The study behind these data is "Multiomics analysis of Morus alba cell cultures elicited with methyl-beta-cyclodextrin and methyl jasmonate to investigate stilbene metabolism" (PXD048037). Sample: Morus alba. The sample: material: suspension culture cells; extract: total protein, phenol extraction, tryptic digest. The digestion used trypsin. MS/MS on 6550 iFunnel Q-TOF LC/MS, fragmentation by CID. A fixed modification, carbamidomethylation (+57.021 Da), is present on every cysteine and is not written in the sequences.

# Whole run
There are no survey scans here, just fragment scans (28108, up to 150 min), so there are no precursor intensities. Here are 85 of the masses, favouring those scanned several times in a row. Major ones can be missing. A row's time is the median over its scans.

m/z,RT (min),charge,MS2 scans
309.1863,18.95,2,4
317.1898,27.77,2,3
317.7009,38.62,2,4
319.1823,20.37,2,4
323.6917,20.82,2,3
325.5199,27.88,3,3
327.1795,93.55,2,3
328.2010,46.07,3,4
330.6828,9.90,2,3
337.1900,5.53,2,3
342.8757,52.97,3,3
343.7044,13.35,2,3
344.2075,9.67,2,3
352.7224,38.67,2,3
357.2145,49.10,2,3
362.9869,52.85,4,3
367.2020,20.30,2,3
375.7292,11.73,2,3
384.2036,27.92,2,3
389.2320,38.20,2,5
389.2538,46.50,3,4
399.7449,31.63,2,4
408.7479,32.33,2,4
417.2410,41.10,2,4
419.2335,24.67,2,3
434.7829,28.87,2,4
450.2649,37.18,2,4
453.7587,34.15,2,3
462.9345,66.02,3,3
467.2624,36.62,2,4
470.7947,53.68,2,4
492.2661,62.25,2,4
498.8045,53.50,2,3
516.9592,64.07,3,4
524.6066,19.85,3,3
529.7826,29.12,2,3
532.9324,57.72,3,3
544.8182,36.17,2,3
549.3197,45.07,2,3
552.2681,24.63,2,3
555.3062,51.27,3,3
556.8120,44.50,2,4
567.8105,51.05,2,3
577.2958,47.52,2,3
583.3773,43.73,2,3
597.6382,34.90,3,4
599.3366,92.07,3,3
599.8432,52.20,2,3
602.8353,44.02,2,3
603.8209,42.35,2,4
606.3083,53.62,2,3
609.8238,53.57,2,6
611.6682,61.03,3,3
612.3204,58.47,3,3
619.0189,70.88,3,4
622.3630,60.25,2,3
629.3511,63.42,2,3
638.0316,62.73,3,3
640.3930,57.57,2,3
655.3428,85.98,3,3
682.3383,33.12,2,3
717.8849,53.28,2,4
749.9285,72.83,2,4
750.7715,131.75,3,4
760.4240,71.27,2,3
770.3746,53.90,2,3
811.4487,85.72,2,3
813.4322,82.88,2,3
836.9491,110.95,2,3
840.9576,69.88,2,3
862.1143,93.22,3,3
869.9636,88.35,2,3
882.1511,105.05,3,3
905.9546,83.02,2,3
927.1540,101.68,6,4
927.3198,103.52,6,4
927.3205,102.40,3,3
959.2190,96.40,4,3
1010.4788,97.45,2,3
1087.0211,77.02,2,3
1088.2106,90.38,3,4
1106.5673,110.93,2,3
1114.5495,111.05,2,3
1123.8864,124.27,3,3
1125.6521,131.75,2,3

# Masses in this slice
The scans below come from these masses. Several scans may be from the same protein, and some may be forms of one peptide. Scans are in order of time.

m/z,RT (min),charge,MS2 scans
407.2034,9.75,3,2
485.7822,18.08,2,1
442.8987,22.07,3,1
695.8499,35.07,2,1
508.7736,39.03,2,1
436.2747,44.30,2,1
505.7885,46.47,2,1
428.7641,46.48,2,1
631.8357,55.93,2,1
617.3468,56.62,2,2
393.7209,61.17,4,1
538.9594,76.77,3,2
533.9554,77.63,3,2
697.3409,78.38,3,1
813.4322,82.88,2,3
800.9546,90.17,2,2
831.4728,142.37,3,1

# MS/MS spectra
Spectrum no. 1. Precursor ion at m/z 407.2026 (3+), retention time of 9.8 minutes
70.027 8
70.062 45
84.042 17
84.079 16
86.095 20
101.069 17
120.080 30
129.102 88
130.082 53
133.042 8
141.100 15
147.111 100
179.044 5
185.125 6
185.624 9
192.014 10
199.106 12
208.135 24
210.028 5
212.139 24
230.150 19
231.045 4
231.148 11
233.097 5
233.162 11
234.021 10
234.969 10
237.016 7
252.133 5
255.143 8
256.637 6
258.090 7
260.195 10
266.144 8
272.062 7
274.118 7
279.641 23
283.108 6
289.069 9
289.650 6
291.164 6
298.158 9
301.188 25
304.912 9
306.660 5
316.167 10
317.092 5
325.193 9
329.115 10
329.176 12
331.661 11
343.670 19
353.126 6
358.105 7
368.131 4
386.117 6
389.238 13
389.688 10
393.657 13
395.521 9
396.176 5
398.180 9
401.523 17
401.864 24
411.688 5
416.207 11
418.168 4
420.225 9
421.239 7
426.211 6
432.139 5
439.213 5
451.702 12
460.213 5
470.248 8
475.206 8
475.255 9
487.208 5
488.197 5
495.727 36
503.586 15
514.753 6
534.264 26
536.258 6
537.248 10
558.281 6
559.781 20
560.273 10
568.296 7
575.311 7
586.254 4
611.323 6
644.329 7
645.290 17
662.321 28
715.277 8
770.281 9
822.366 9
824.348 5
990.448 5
Putative peptide: TKAPCQNCLK, secure
Source protein: Heat shock 70 kDa protein, mitochondrial (L484_014800, W9SKK5, Morus notabilis)
What each peak is: {"immonium L/I": 86.095, "y(1)-H2O": 129.102, "immonium C(cam)": 133.042, "y(1)": 147.111, "b(2)-H2O": 212.139, "b(2)": 230.150, "y(2)": 260.195, "b(5)^2": 279.641, "b(3)": 301.188, "b(6)^2": 343.670, "parent-NH3^3": 401.523, "y(6)^2": 411.688, "y(3)": 420.225, "y(7)-NH3^2": 451.702, "y(7)^2": 460.213, "y(8)-NH3^2": 487.208, "y(8)^2": 495.727, "y(4)": 534.264, "b(9)^2": 537.248, "b(5)": 558.281, "y(9)^2": 559.781, "y(5)-NH3": 645.290, "y(5)": 662.321, "y(6)": 822.366, "y(8)": 990.448}

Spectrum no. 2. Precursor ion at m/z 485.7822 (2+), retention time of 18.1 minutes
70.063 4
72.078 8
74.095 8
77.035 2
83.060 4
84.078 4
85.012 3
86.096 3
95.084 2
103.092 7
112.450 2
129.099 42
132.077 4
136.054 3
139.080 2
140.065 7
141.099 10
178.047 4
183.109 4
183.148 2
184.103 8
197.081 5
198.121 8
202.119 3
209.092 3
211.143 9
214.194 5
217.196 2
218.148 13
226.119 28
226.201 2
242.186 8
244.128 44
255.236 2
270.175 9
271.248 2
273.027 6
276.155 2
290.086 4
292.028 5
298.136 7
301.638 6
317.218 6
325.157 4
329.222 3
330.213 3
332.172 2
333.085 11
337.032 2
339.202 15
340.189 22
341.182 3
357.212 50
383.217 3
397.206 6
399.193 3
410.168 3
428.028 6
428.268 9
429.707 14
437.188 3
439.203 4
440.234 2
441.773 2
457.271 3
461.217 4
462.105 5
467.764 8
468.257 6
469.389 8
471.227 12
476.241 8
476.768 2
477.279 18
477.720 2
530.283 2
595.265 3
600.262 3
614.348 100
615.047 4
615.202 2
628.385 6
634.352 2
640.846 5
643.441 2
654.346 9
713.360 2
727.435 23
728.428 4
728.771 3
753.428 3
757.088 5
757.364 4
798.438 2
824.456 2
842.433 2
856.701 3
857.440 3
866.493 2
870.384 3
Putative peptide: DKIPAEVAK, secure
Source protein: Heat shock 70 kDa protein, mitochondrial (L484_014800, W9SKK5, Morus notabilis)
What each peak is: {"immonium P": 70.063, "immonium L/I": 86.096, "IP-CO internal": 183.148, "IP internal": 211.143, "y(2)": 218.148, "b(2)-H2O": 226.119, "KI internal": 242.186, "b(2)": 244.128, "y(3)": 317.218, "a(3)": 329.222, "b(3)-H2O": 339.202, "b(3)-NH3": 340.189, "b(3)": 357.212, "PAEV internal": 397.206, "y(8)^2": 428.268, "parent-H2O^2": 476.768, "y(6)": 614.348, "b(6)": 654.346, "y(7)": 727.435, "b(7)": 753.428, "b(8)": 824.456}

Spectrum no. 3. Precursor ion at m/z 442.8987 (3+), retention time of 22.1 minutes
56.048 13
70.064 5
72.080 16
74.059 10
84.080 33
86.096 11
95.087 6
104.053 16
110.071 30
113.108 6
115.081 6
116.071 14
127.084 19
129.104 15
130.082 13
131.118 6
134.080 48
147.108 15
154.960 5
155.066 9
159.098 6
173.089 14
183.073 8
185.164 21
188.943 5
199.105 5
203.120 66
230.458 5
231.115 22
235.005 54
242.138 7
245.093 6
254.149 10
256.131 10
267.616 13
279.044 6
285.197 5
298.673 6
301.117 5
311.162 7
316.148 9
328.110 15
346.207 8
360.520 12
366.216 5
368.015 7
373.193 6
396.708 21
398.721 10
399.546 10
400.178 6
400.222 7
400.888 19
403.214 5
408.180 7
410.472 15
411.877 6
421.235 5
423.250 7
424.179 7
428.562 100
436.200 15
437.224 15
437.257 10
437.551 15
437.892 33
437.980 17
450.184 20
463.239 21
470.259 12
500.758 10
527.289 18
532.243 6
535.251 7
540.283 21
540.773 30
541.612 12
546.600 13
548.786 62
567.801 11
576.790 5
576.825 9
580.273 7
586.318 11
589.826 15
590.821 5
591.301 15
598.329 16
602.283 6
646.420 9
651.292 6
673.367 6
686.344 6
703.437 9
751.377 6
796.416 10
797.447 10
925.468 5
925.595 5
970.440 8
Putative peptide: MVK[+43.0058]EAELHAQK, probable
Source protein: Heat shock 70 kDa protein, mitochondrial (L484_014800, W9SKK5, Morus notabilis)
What each peak is: {"immonium V": 72.080, "y(1)^2": 74.059, "immonium K-NH3": 84.080, "immonium L/I": 86.096, "immonium M": 104.053, "immonium H": 110.071, "a(2)": 203.120, "b(2)": 231.115, "y(4)^2": 242.138, "y(5)^2": 298.673, "y(3)": 346.207, "y(7)^2": 398.721, "parent-NH3^3": 437.224, "y(8)^2": 463.239, "y(9)-NH3^2": 540.283, "y(9)^2": 548.786, "y(10)^2": 598.329, "b(5)": 602.283, "y(7)": 796.416, "y(8)": 925.468}

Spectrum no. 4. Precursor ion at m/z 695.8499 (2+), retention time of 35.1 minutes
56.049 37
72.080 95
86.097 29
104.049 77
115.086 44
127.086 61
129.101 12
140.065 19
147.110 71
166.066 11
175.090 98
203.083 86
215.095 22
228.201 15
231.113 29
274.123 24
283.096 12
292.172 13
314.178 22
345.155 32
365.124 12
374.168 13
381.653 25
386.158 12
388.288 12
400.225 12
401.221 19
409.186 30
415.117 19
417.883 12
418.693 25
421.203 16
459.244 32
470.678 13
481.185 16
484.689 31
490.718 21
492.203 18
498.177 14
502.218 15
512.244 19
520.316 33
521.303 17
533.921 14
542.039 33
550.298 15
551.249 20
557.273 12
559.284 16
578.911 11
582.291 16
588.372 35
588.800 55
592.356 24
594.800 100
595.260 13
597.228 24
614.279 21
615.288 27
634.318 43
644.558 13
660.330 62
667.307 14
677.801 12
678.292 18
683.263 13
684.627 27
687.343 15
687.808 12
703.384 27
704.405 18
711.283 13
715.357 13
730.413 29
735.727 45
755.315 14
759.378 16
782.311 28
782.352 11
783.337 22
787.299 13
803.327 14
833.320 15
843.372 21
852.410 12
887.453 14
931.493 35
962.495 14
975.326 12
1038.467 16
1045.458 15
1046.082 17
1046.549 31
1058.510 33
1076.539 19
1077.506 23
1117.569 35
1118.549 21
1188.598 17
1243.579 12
Putative peptide: AMAADDIDEIKAK, secure
Source protein: Heat shock 70 kDa protein, mitochondrial (L484_014800, W9SKK5, Morus notabilis)
What each peak is: {"immonium L/I": 86.097, "immonium M": 104.049, "y(1)-H2O": 129.101, "y(1)": 147.110, "a(2)": 175.090, "b(2)": 203.083, "b(3)": 274.123, "b(4)": 345.155, "y(7)-NH3^2": 400.225, "y(10)^2": 559.284, "y(5)": 588.372, "y(11)^2": 594.800, "b(12)-NH3^2": 614.279, "y(12)^2": 660.330, "parent-NH3^2": 687.343, "y(6)": 703.384, "b(8)": 803.327, "y(8)": 931.493, "b(10)": 1045.458, "y(9)": 1046.549, "y(10)": 1117.569, "y(11)": 1188.598}

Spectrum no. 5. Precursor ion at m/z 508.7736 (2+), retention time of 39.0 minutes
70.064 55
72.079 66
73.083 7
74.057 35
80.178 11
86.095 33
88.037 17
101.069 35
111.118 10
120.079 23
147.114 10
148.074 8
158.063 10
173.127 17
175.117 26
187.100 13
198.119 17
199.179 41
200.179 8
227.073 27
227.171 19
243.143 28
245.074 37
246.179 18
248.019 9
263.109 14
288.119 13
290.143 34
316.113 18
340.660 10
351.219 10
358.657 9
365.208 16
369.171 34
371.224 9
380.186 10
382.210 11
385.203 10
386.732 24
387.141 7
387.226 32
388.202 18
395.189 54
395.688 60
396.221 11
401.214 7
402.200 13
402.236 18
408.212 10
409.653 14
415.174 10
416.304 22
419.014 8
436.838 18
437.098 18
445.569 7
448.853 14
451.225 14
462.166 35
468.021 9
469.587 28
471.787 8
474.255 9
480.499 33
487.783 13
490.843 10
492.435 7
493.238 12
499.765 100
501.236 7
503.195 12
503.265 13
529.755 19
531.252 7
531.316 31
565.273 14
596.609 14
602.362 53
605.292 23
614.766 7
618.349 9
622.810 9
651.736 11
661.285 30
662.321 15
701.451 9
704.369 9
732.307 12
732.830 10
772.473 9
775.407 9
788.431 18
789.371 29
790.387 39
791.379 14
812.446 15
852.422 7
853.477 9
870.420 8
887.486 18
Putative peptide: EDAVADLRK, secure
Source protein: Heat shock 70 kDa protein, mitochondrial (L484_014800, W9SKK5, Morus notabilis)
What each peak is: {"immonium V": 72.079, "immonium V iso1": 73.083, "immonium L/I": 86.095, "y(1)": 147.114, "b(2)": 245.074, "a(3)": 288.119, "b(3)": 316.113, "y(6)^2": 351.219, "y(7)^2": 386.732, "y(3)": 416.304, "parent-H2O^2": 499.765, "y(4)": 531.316, "y(5)": 602.362, "y(7)": 772.473, "b(8)-H2O": 852.422, "b(8)": 870.420, "y(8)": 887.486}

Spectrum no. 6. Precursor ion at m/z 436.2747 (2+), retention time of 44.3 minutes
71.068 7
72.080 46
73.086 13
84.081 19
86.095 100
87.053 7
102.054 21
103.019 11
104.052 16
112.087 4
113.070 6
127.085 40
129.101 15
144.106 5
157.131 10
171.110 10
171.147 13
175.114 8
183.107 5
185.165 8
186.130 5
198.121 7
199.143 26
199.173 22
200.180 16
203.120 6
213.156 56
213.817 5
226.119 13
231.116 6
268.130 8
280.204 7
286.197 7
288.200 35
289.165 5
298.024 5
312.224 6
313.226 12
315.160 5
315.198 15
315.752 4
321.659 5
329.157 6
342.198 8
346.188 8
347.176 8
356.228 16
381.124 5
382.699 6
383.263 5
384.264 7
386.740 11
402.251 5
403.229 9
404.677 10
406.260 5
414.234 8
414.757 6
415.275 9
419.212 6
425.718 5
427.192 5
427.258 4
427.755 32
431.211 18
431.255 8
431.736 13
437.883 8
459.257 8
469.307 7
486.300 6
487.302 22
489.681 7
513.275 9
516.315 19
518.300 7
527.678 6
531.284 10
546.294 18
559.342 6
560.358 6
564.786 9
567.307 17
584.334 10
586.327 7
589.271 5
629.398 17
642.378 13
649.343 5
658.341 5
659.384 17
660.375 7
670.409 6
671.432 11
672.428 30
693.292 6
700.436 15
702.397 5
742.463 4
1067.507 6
Putative peptide: K[+43.0058]ALIDIR, probable
Source protein: Heat shock 70 kDa protein, mitochondrial (L484_014800, W9SKK5, Morus notabilis)
What each peak is: {"immonium L/I": 86.095, "immonium R-NH3": 112.087, "b(2)-NH3": 226.119, "y(2)": 288.200, "y(5)^2": 315.198, "LID internal": 342.198, "b(3)": 356.228, "y(3)": 403.229, "parent-H2O^2": 427.258, "parent-NH3^2": 427.755, "b(4)": 469.307, "y(4)": 516.315, "b(5)-NH3": 567.307, "b(5)": 584.334, "y(5)": 629.398, "y(6)": 700.436}

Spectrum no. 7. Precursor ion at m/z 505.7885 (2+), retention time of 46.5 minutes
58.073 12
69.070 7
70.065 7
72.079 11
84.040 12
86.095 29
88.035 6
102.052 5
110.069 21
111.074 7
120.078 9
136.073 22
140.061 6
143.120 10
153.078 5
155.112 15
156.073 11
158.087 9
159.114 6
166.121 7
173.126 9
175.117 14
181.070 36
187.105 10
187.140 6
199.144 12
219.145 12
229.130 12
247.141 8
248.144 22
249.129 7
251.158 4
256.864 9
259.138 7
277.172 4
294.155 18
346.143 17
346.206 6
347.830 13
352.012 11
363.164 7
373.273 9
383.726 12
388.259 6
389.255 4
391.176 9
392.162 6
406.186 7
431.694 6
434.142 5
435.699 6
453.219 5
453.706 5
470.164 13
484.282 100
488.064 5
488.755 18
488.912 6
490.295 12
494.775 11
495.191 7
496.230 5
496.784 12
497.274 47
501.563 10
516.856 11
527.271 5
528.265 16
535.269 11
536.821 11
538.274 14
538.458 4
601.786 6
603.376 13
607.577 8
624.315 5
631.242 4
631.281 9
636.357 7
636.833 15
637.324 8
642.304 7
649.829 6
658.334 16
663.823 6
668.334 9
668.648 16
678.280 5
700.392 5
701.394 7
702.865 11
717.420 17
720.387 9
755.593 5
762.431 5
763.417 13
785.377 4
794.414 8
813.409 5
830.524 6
Putative peptide: [+43.0058]-HLNITLTR, probable
Source protein: Heat shock 70 kDa protein, mitochondrial (L484_014800, W9SKK5, Morus notabilis)
What each peak is: {"immonium L/I": 86.095, "immonium H": 110.069, "a(1)": 153.078, "y(1)": 175.117, "b(1)": 181.070, "y(2)-NH3": 259.138, "b(2)": 294.155, "y(3)": 389.255, "b(3)-NH3": 391.176, "y(4)": 490.295, "parent-H2O^2": 496.784, "parent-NH3^2": 497.274, "y(5)": 603.376, "y(6)-NH3": 700.392, "y(6)": 717.420}

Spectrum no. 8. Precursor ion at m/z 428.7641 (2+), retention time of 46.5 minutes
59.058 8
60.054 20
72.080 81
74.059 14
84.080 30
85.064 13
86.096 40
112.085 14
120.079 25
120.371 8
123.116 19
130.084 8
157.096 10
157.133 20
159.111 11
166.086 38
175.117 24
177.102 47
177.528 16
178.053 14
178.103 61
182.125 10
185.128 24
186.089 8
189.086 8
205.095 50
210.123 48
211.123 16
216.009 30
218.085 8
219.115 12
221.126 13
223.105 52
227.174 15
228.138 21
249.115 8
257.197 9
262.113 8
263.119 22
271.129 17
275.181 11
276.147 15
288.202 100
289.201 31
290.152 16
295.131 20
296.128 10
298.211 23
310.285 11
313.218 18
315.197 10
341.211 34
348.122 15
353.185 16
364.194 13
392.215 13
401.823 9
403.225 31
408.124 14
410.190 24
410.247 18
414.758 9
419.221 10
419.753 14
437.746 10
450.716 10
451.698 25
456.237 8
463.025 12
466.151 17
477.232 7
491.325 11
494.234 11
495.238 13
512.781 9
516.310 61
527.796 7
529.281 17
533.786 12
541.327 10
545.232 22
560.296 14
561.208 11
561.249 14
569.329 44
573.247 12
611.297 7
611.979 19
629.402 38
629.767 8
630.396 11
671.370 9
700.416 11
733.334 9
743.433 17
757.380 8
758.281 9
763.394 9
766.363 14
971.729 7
Relative to scan 6, the neutral mass is about 15.02 Da lighter. Shared peaks include scan 6's y(2), y(3), y(4), y(5) and y(5)^2. Moved by the same mass: scan 6's b(3) to 341.211.
Putative peptide: [+27.9949]-KALIDIR, favoured / K[+27.9949]ALIDIR, outside chance
Localization is not certain.
Source protein: Heat shock 70 kDa protein, mitochondrial (L484_014800, W9SKK5, Morus notabilis)
What each peak is, assuming the first: {"immonium K-NH3": 84.080, "immonium L/I": 86.096, "immonium R-NH3": 112.085, "b(1)": 157.096, "y(1)": 175.117, "b(2)-H2O": 210.123, "b(2)": 228.138, "y(2)": 288.202, "ALI internal": 298.211, "a(3)": 313.218, "y(5)^2": 315.197, "b(3)": 341.211, "y(3)": 403.225, "parent-H2O^2": 419.753, "y(4)": 516.310, "a(5)": 541.327, "b(5)": 569.329, "y(5)": 629.402}

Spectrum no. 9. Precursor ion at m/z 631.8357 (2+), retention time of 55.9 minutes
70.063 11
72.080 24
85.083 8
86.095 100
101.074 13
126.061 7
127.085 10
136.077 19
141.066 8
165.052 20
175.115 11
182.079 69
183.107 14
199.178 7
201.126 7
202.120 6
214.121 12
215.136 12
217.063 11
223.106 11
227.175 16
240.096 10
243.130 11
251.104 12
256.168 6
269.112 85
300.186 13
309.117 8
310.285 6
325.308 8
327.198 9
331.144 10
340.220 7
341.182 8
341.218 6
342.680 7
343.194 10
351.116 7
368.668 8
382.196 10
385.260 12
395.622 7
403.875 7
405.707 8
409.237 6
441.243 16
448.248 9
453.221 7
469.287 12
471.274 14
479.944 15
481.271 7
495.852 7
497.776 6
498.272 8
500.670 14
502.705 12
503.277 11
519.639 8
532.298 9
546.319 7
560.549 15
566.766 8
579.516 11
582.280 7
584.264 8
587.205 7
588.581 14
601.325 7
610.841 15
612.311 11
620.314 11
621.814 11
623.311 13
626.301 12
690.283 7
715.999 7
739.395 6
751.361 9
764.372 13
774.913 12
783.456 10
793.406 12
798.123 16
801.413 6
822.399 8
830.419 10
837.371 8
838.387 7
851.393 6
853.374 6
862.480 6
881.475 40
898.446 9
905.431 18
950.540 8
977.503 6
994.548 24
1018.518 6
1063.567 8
Putative peptide: IINEPTAAALSY, secure
Source protein: Heat shock 70 kDa protein, mitochondrial (L484_014800, W9SKK5, Morus notabilis)
What each peak is: {"immonium P": 70.063, "immonium L/I": 86.095, "immonium Y": 136.077, "y(1)": 182.079, "a(2)": 199.178, "b(2)": 227.175, "y(2)-H2O": 251.104, "y(2)": 269.112, "PTAA internal": 341.182, "b(3)": 341.218, "AALS internal": 343.194, "y(3)": 382.196, "parent-NH3^2": 623.311, "b(7)": 739.395, "y(8)": 793.406, "b(9)": 881.475, "b(10)": 994.548, "b(11)-H2O": 1063.567}

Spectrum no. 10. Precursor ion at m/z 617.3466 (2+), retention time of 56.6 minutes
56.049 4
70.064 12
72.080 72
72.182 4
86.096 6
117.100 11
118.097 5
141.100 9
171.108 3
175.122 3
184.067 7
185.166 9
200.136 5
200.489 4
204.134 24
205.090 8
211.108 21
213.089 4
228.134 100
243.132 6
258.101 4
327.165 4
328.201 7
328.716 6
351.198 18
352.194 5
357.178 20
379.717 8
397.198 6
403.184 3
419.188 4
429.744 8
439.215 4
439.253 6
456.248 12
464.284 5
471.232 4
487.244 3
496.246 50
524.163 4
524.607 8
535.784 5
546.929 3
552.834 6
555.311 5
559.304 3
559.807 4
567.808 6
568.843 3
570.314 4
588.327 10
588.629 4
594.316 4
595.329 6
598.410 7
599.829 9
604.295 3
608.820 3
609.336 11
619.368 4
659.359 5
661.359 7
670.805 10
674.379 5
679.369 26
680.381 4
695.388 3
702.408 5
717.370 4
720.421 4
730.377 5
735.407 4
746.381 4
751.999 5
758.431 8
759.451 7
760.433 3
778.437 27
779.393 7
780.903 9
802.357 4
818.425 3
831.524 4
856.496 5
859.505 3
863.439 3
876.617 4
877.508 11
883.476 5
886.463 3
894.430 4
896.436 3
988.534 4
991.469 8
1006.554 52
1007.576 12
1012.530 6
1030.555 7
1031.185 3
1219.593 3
Putative peptide: VQEVVSQIFGK, secure
Source protein: Heat shock 70 kDa protein, mitochondrial (L484_014800, W9SKK5, Morus notabilis)
What each peak is: {"immonium V": 72.080, "immonium L/I": 86.096, "a(2)": 200.136, "y(2)": 204.134, "b(2)-NH3": 211.108, "b(2)": 228.134, "y(3)": 351.198, "b(3)": 357.178, "b(4)-NH3": 439.215, "y(8)^2": 439.253, "b(4)": 456.248, "y(4)": 464.284, "b(5)": 555.311, "y(10)-NH3^2": 559.304, "y(10)-NH3^2 iso1": 559.807, "y(10)^2": 567.808, "parent-NH3^2": 608.820, "y(6)-H2O": 661.359, "y(6)": 679.369, "y(7)-H2O": 760.433, "y(7)": 778.437, "y(8)-H2O": 859.505, "y(8)": 877.508, "b(8)": 883.476, "y(9)-H2O": 988.534, "y(9)": 1006.554, "b(9)-H2O": 1012.530, "b(9)": 1030.555}

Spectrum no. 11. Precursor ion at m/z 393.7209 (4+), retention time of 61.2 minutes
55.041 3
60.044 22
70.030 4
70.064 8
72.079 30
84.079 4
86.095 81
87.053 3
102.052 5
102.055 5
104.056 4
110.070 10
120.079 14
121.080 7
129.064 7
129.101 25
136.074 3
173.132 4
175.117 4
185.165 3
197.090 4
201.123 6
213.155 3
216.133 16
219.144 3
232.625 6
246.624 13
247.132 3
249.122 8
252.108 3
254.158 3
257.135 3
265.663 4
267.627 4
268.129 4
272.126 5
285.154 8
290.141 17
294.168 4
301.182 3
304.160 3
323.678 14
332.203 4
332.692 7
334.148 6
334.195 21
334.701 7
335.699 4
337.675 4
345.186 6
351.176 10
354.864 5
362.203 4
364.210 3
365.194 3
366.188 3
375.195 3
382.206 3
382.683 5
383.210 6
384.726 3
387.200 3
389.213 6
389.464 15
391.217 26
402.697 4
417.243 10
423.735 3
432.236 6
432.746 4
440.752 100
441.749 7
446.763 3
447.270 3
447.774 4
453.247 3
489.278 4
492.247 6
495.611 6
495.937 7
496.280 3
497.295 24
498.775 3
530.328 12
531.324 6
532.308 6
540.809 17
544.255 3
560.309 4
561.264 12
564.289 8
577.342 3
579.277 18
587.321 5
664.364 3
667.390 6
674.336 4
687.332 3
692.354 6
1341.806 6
Putative peptide: SKFESLVNHLIER, secure
Source protein: Heat shock 70 kDa protein, mitochondrial (L484_014800, W9SKK5, Morus notabilis)
What each peak is: {"a(1)": 60.044, "immonium V": 72.079, "immonium L/I": 86.095, "immonium E": 102.055, "immonium H": 110.070, "immonium F": 120.079, "y(1)": 175.117, "SL internal": 201.123, "b(2)": 216.133, "b(4)^2": 246.624, "NH internal": 252.108, "b(5)^2": 290.141, "y(7)^3": 294.168, "y(2)": 304.160, "y(5)^2": 334.195, "b(6)-H2O^2": 337.675, "b(3)-H2O": 345.186, "VNH internal": 351.176, "NHL internal": 365.194, "parent-H2O^4": 389.213, "parent-NH3^4": 389.464, "y(6)^2": 391.217, "y(3)": 417.243, "y(7)-NH3^2": 432.236, "y(7)^2": 440.752, "b(8)^2": 453.247, "b(4)": 492.247, "y(12)^3": 495.611, "y(8)^2": 497.295, "y(4)": 530.328, "y(9)^2": 540.809, "b(5)-H2O": 561.264, "b(5)": 579.277, "a(6)": 664.364, "y(5)": 667.390, "b(6)": 692.354}

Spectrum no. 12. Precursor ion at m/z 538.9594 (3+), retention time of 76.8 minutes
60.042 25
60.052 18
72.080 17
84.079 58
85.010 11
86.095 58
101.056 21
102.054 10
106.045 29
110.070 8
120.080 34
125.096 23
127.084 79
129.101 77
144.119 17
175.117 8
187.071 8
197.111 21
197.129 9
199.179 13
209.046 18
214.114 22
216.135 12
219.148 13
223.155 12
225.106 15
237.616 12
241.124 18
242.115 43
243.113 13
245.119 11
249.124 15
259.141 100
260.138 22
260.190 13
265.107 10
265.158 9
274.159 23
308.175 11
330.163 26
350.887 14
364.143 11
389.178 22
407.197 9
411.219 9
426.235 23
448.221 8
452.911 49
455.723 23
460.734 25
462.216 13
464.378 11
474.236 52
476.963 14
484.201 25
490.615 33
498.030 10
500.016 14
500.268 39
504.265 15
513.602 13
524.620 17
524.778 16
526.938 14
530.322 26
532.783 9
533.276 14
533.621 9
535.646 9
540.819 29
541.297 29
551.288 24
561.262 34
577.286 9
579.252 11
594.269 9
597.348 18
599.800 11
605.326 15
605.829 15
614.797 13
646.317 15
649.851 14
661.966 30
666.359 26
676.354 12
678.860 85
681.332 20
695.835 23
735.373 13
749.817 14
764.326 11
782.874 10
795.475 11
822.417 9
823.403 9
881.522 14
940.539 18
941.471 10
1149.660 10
Compared with scan 11, this peptide measures about 43.00 Da heavier. Recurring here: scan 11's y(1) and y(4). Shifted by that mass: scan 11's b(2) to 259.141, b(6) to 735.373.
Putative peptide: SK[+43.0058]FESLVNHLIER, probable
Source protein: Heat shock 70 kDa protein, mitochondrial (L484_014800, W9SKK5, Morus notabilis)
What each peak is: {"immonium S": 60.042, "immonium V": 72.080, "immonium L/I": 86.095, "immonium E": 102.054, "immonium H": 110.070, "immonium F": 120.080, "y(1)": 175.117, "b(2)-H2O": 241.124, "b(2)-NH3": 242.115, "b(2)": 259.141, "ESL internal": 330.163, "b(3)-NH3": 389.178, "y(11)^3": 452.911, "y(4)": 530.322, "parent-NH3^3": 533.276, "b(10)^2": 599.800, "y(10)^2": 605.326, "y(10)^2 iso1": 605.829, "y(11)^2": 678.860, "b(6)": 735.373}

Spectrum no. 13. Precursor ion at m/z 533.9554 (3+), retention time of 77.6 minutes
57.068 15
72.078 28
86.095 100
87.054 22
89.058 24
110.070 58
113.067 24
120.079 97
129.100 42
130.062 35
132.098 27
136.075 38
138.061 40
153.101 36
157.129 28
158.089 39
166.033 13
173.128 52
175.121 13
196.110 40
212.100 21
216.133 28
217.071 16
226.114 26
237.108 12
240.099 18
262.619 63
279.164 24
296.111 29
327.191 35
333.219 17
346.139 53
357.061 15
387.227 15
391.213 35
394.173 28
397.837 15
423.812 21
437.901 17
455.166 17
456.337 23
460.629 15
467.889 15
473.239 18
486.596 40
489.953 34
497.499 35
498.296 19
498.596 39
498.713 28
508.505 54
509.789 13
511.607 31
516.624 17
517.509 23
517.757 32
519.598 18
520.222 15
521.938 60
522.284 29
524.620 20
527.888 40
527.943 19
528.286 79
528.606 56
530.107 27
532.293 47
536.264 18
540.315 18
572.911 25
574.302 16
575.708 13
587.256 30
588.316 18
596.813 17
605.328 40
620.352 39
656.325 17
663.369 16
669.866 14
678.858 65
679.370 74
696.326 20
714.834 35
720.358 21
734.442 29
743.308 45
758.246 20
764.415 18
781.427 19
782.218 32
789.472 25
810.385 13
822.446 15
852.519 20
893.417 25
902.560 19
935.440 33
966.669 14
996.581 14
Putative peptide: unidentified

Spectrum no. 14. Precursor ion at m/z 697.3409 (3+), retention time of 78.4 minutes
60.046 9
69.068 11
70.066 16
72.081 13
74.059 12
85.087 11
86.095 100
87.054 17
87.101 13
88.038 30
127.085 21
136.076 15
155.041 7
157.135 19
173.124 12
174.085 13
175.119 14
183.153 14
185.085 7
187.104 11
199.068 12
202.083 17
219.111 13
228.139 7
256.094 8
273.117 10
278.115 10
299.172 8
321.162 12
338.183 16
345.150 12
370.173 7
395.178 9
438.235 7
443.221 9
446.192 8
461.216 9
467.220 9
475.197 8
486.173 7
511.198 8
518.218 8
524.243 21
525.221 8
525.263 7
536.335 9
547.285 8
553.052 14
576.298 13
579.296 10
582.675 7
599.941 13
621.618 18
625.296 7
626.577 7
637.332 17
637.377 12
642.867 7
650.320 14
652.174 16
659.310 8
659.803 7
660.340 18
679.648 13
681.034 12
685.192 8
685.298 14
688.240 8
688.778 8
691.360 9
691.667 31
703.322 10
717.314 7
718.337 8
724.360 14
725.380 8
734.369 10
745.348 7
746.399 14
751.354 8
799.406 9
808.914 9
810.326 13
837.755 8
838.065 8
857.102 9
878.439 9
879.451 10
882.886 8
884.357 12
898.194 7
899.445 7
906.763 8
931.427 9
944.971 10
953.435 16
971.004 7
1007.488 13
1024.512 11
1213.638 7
Putative peptide: NSADTTIYSIEK[+43.0058]SLGEYR, probable
Source protein: Heat shock 70 kDa protein, mitochondrial (L484_014800, W9SKK5, Morus notabilis)
What each peak is: {"immonium S": 60.046, "immonium T": 74.059, "immonium L/I": 86.095, "a(1)": 87.054, "immonium Y": 136.076, "a(2)": 174.085, "y(1)": 175.119, "b(2)": 202.083, "b(3)-NH3": 256.094, "b(3)": 273.117, "y(2)-NH3": 321.162, "y(2)": 338.183, "y(3)": 467.220, "y(4)": 524.243, "y(5)": 637.332, "parent-NH3^3": 691.667, "b(7)": 703.322, "b(13)-H2O^2": 718.337, "y(6)": 724.360, "y(7)-NH3": 878.439, "y(16)^2": 944.971, "b(9)": 953.435, "y(8)-NH3": 1007.488, "y(8)": 1024.512}

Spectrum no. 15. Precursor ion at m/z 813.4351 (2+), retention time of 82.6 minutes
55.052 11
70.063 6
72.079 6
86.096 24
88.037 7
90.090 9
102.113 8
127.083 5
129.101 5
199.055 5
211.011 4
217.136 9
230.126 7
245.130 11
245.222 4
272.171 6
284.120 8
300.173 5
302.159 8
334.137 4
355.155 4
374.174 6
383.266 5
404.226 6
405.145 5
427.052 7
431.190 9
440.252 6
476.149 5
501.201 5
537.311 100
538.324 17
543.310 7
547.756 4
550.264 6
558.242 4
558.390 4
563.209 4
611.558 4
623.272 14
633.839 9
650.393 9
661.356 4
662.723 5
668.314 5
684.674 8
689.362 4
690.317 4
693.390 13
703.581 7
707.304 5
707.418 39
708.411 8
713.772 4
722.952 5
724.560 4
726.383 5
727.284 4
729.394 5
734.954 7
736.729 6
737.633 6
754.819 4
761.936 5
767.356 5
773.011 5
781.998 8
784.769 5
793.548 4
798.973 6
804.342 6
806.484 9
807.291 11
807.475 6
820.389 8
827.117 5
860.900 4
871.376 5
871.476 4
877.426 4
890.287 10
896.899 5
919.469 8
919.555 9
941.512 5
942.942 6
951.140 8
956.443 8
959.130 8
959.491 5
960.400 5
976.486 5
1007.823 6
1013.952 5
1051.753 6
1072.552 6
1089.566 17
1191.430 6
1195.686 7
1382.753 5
Putative peptide: MLGEFELVGIPPAPR, probable
Source protein: Heat shock 70 kDa protein, mitochondrial (L484_014800, W9SKK5, Morus notabilis)
What each peak is: {"immonium P": 70.063, "immonium V": 72.079, "immonium L/I": 86.096, "a(2)": 217.136, "b(2)": 245.130, "y(2)": 272.171, "b(3)": 302.159, "GEF internal": 334.137, "LVGI internal": 383.266, "b(4)": 431.190, "y(5)": 537.311, "y(6)": 650.393, "b(6)": 707.304, "y(7)": 707.418, "y(8)": 806.484, "b(7)": 820.389, "b(8)": 919.469, "y(9)": 919.555, "b(9)": 976.486, "b(10)": 1089.566, "y(11)": 1195.686}

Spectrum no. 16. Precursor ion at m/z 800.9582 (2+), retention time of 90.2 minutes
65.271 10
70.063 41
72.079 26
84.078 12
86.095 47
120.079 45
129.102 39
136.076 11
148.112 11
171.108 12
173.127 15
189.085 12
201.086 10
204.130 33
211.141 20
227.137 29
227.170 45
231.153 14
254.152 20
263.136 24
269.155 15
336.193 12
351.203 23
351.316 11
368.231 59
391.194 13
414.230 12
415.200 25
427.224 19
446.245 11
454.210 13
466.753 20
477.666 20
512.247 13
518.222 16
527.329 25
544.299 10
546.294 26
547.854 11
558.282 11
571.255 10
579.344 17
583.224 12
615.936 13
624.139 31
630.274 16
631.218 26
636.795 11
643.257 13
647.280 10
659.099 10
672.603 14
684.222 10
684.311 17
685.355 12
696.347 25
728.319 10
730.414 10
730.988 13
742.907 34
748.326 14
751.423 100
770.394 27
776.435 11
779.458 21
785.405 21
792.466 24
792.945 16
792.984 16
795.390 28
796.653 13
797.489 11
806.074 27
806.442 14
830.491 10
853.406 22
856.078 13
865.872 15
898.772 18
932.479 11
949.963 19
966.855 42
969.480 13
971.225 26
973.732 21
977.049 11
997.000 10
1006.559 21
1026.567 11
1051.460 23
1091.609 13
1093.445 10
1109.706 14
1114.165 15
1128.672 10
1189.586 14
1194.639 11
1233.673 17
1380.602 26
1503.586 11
Putative peptide: VPK[+43.0058]VQEVVSQIFGK, outside chance
Source protein: Heat shock 70 kDa protein, mitochondrial (L484_014800, W9SKK5, Morus notabilis), if the peptide is right
What each peak is: {"immonium L/I": 86.095, "immonium F": 120.079, "y(1)-H2O": 129.102, "y(3)": 351.203, "b(3)": 368.231, "y(13)-NH3^2": 742.907, "y(13)^2": 751.423, "b(7)-NH3": 806.442, "y(9)": 1006.559}

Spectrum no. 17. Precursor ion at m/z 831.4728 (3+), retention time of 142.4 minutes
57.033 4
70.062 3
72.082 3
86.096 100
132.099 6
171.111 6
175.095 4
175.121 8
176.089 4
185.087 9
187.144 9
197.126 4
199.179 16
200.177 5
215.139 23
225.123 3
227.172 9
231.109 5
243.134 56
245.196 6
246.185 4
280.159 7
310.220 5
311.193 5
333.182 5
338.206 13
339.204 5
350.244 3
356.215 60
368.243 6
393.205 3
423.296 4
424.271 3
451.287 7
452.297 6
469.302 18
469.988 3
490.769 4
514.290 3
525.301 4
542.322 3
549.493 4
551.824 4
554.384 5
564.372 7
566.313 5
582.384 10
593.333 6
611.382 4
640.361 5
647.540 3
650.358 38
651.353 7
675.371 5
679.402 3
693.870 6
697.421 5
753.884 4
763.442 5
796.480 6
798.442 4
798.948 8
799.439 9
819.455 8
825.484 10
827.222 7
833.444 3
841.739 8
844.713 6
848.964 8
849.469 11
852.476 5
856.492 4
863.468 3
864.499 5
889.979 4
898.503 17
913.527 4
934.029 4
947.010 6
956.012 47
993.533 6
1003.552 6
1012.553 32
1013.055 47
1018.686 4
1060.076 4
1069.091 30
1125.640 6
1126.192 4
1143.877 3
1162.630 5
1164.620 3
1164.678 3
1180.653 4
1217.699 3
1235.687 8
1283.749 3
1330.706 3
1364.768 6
Putative peptide: ELLLLDVTPLSLGIETLGGIFTR with a sodium ion in place of a proton (+21.982 Da) (unlocalised), probable
Source protein: Heat shock 70 kDa protein, mitochondrial (L484_014800, W9SKK5, Morus notabilis)
What each peak is: {"immonium V": 72.082, "immonium L/I": 86.096, "LG internal": 171.111, "y(1)": 175.121, "a(2)": 215.139, "b(2)-H2O": 225.123, "b(2)": 243.134, "b(3)-H2O": 338.206, "b(3)": 356.215, "b(4)-H2O": 451.287, "b(4)": 469.302, "b(5)-H2O": 564.372, "b(5)": 582.384, "y(5)": 593.333, "y(6)": 650.358, "b(6)-H2O": 679.402, "b(6)": 697.421, "y(7)": 763.442, "b(7)": 796.480, "y(15)^2": 798.442, "y(15)^2 iso1": 798.948, "y(16)^2": 848.964, "y(16)^2 iso1": 849.469, "y(8)": 864.499, "y(17)-NH3^2": 889.979, "y(17)^2": 898.503, "y(18)-H2O^2": 947.010, "y(18)^2": 956.012, "y(19)-H2O^2": 1003.552, "y(19)^2": 1012.553, "y(19)^2 iso1": 1013.055, "y(20)-H2O^2": 1060.076, "y(20)^2": 1069.091, "y(21)^2": 1125.640}

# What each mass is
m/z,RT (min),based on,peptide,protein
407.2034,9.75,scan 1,TKAPCQNCLK,"Heat shock 70 kDa protein, mitochondrial (W9SKK5)"
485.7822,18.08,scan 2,DKIPAEVAK,"Heat shock 70 kDa protein, mitochondrial (W9SKK5)"
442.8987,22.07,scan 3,MVK[+43.0058]EAELHAQK,"Heat shock 70 kDa protein, mitochondrial (W9SKK5)"
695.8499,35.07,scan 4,AMAADDIDEIKAK,"Heat shock 70 kDa protein, mitochondrial (W9SKK5)"
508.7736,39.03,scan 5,EDAVADLRK,"Heat shock 70 kDa protein, mitochondrial (W9SKK5)"
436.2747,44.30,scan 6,K[+43.0058]ALIDIR,"Heat shock 70 kDa protein, mitochondrial (W9SKK5)"
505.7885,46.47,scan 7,[+43.0058]-HLNITLTR,"Heat shock 70 kDa protein, mitochondrial (W9SKK5)"
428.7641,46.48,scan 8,[+27.9949]-KALIDIR (site uncertain),"Heat shock 70 kDa protein, mitochondrial (W9SKK5)"
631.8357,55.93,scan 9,IINEPTAAALSY,"Heat shock 70 kDa protein, mitochondrial (W9SKK5)"
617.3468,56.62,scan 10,VQEVVSQIFGK,"Heat shock 70 kDa protein, mitochondrial (W9SKK5)"
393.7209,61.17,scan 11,SKFESLVNHLIER,"Heat shock 70 kDa protein, mitochondrial (W9SKK5)"
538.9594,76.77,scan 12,SK[+43.0058]FESLVNHLIER,"Heat shock 70 kDa protein, mitochondrial (W9SKK5)"
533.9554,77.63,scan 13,not assigned,-
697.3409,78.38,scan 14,NSADTTIYSIEK[+43.0058]SLGEYR,"Heat shock 70 kDa protein, mitochondrial (W9SKK5)"
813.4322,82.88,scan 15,MLGEFELVGIPPAPR,"Heat shock 70 kDa protein, mitochondrial (W9SKK5)"
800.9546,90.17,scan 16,VPK[+43.0058]VQEVVSQIFGK (only a guess),"Heat shock 70 kDa protein, mitochondrial (W9SKK5), if the peptide is right"
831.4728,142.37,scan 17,ELLLLDVTPLSLGIETLGGIFTR with a sodium ion in place of a proton (+21.982 Da) (unlocalised),"Heat shock 70 kDa protein, mitochondrial (W9SKK5)"

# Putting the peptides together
- Scans 1, 2, 3, 4, 5, 6, 7, 8, 9, 10, 11, 12, 14, 15 and 17: 13 peptides of Heat shock 70 kDa protein, mitochondrial (L484_014800, W9SKK5, Morus notabilis). These scans cover residues 215-226, 333-363, 387-397, 426-448, 491-505, 553-563, 568-601 and 604-625 of its 669 residues. Scan 16 may belong here too.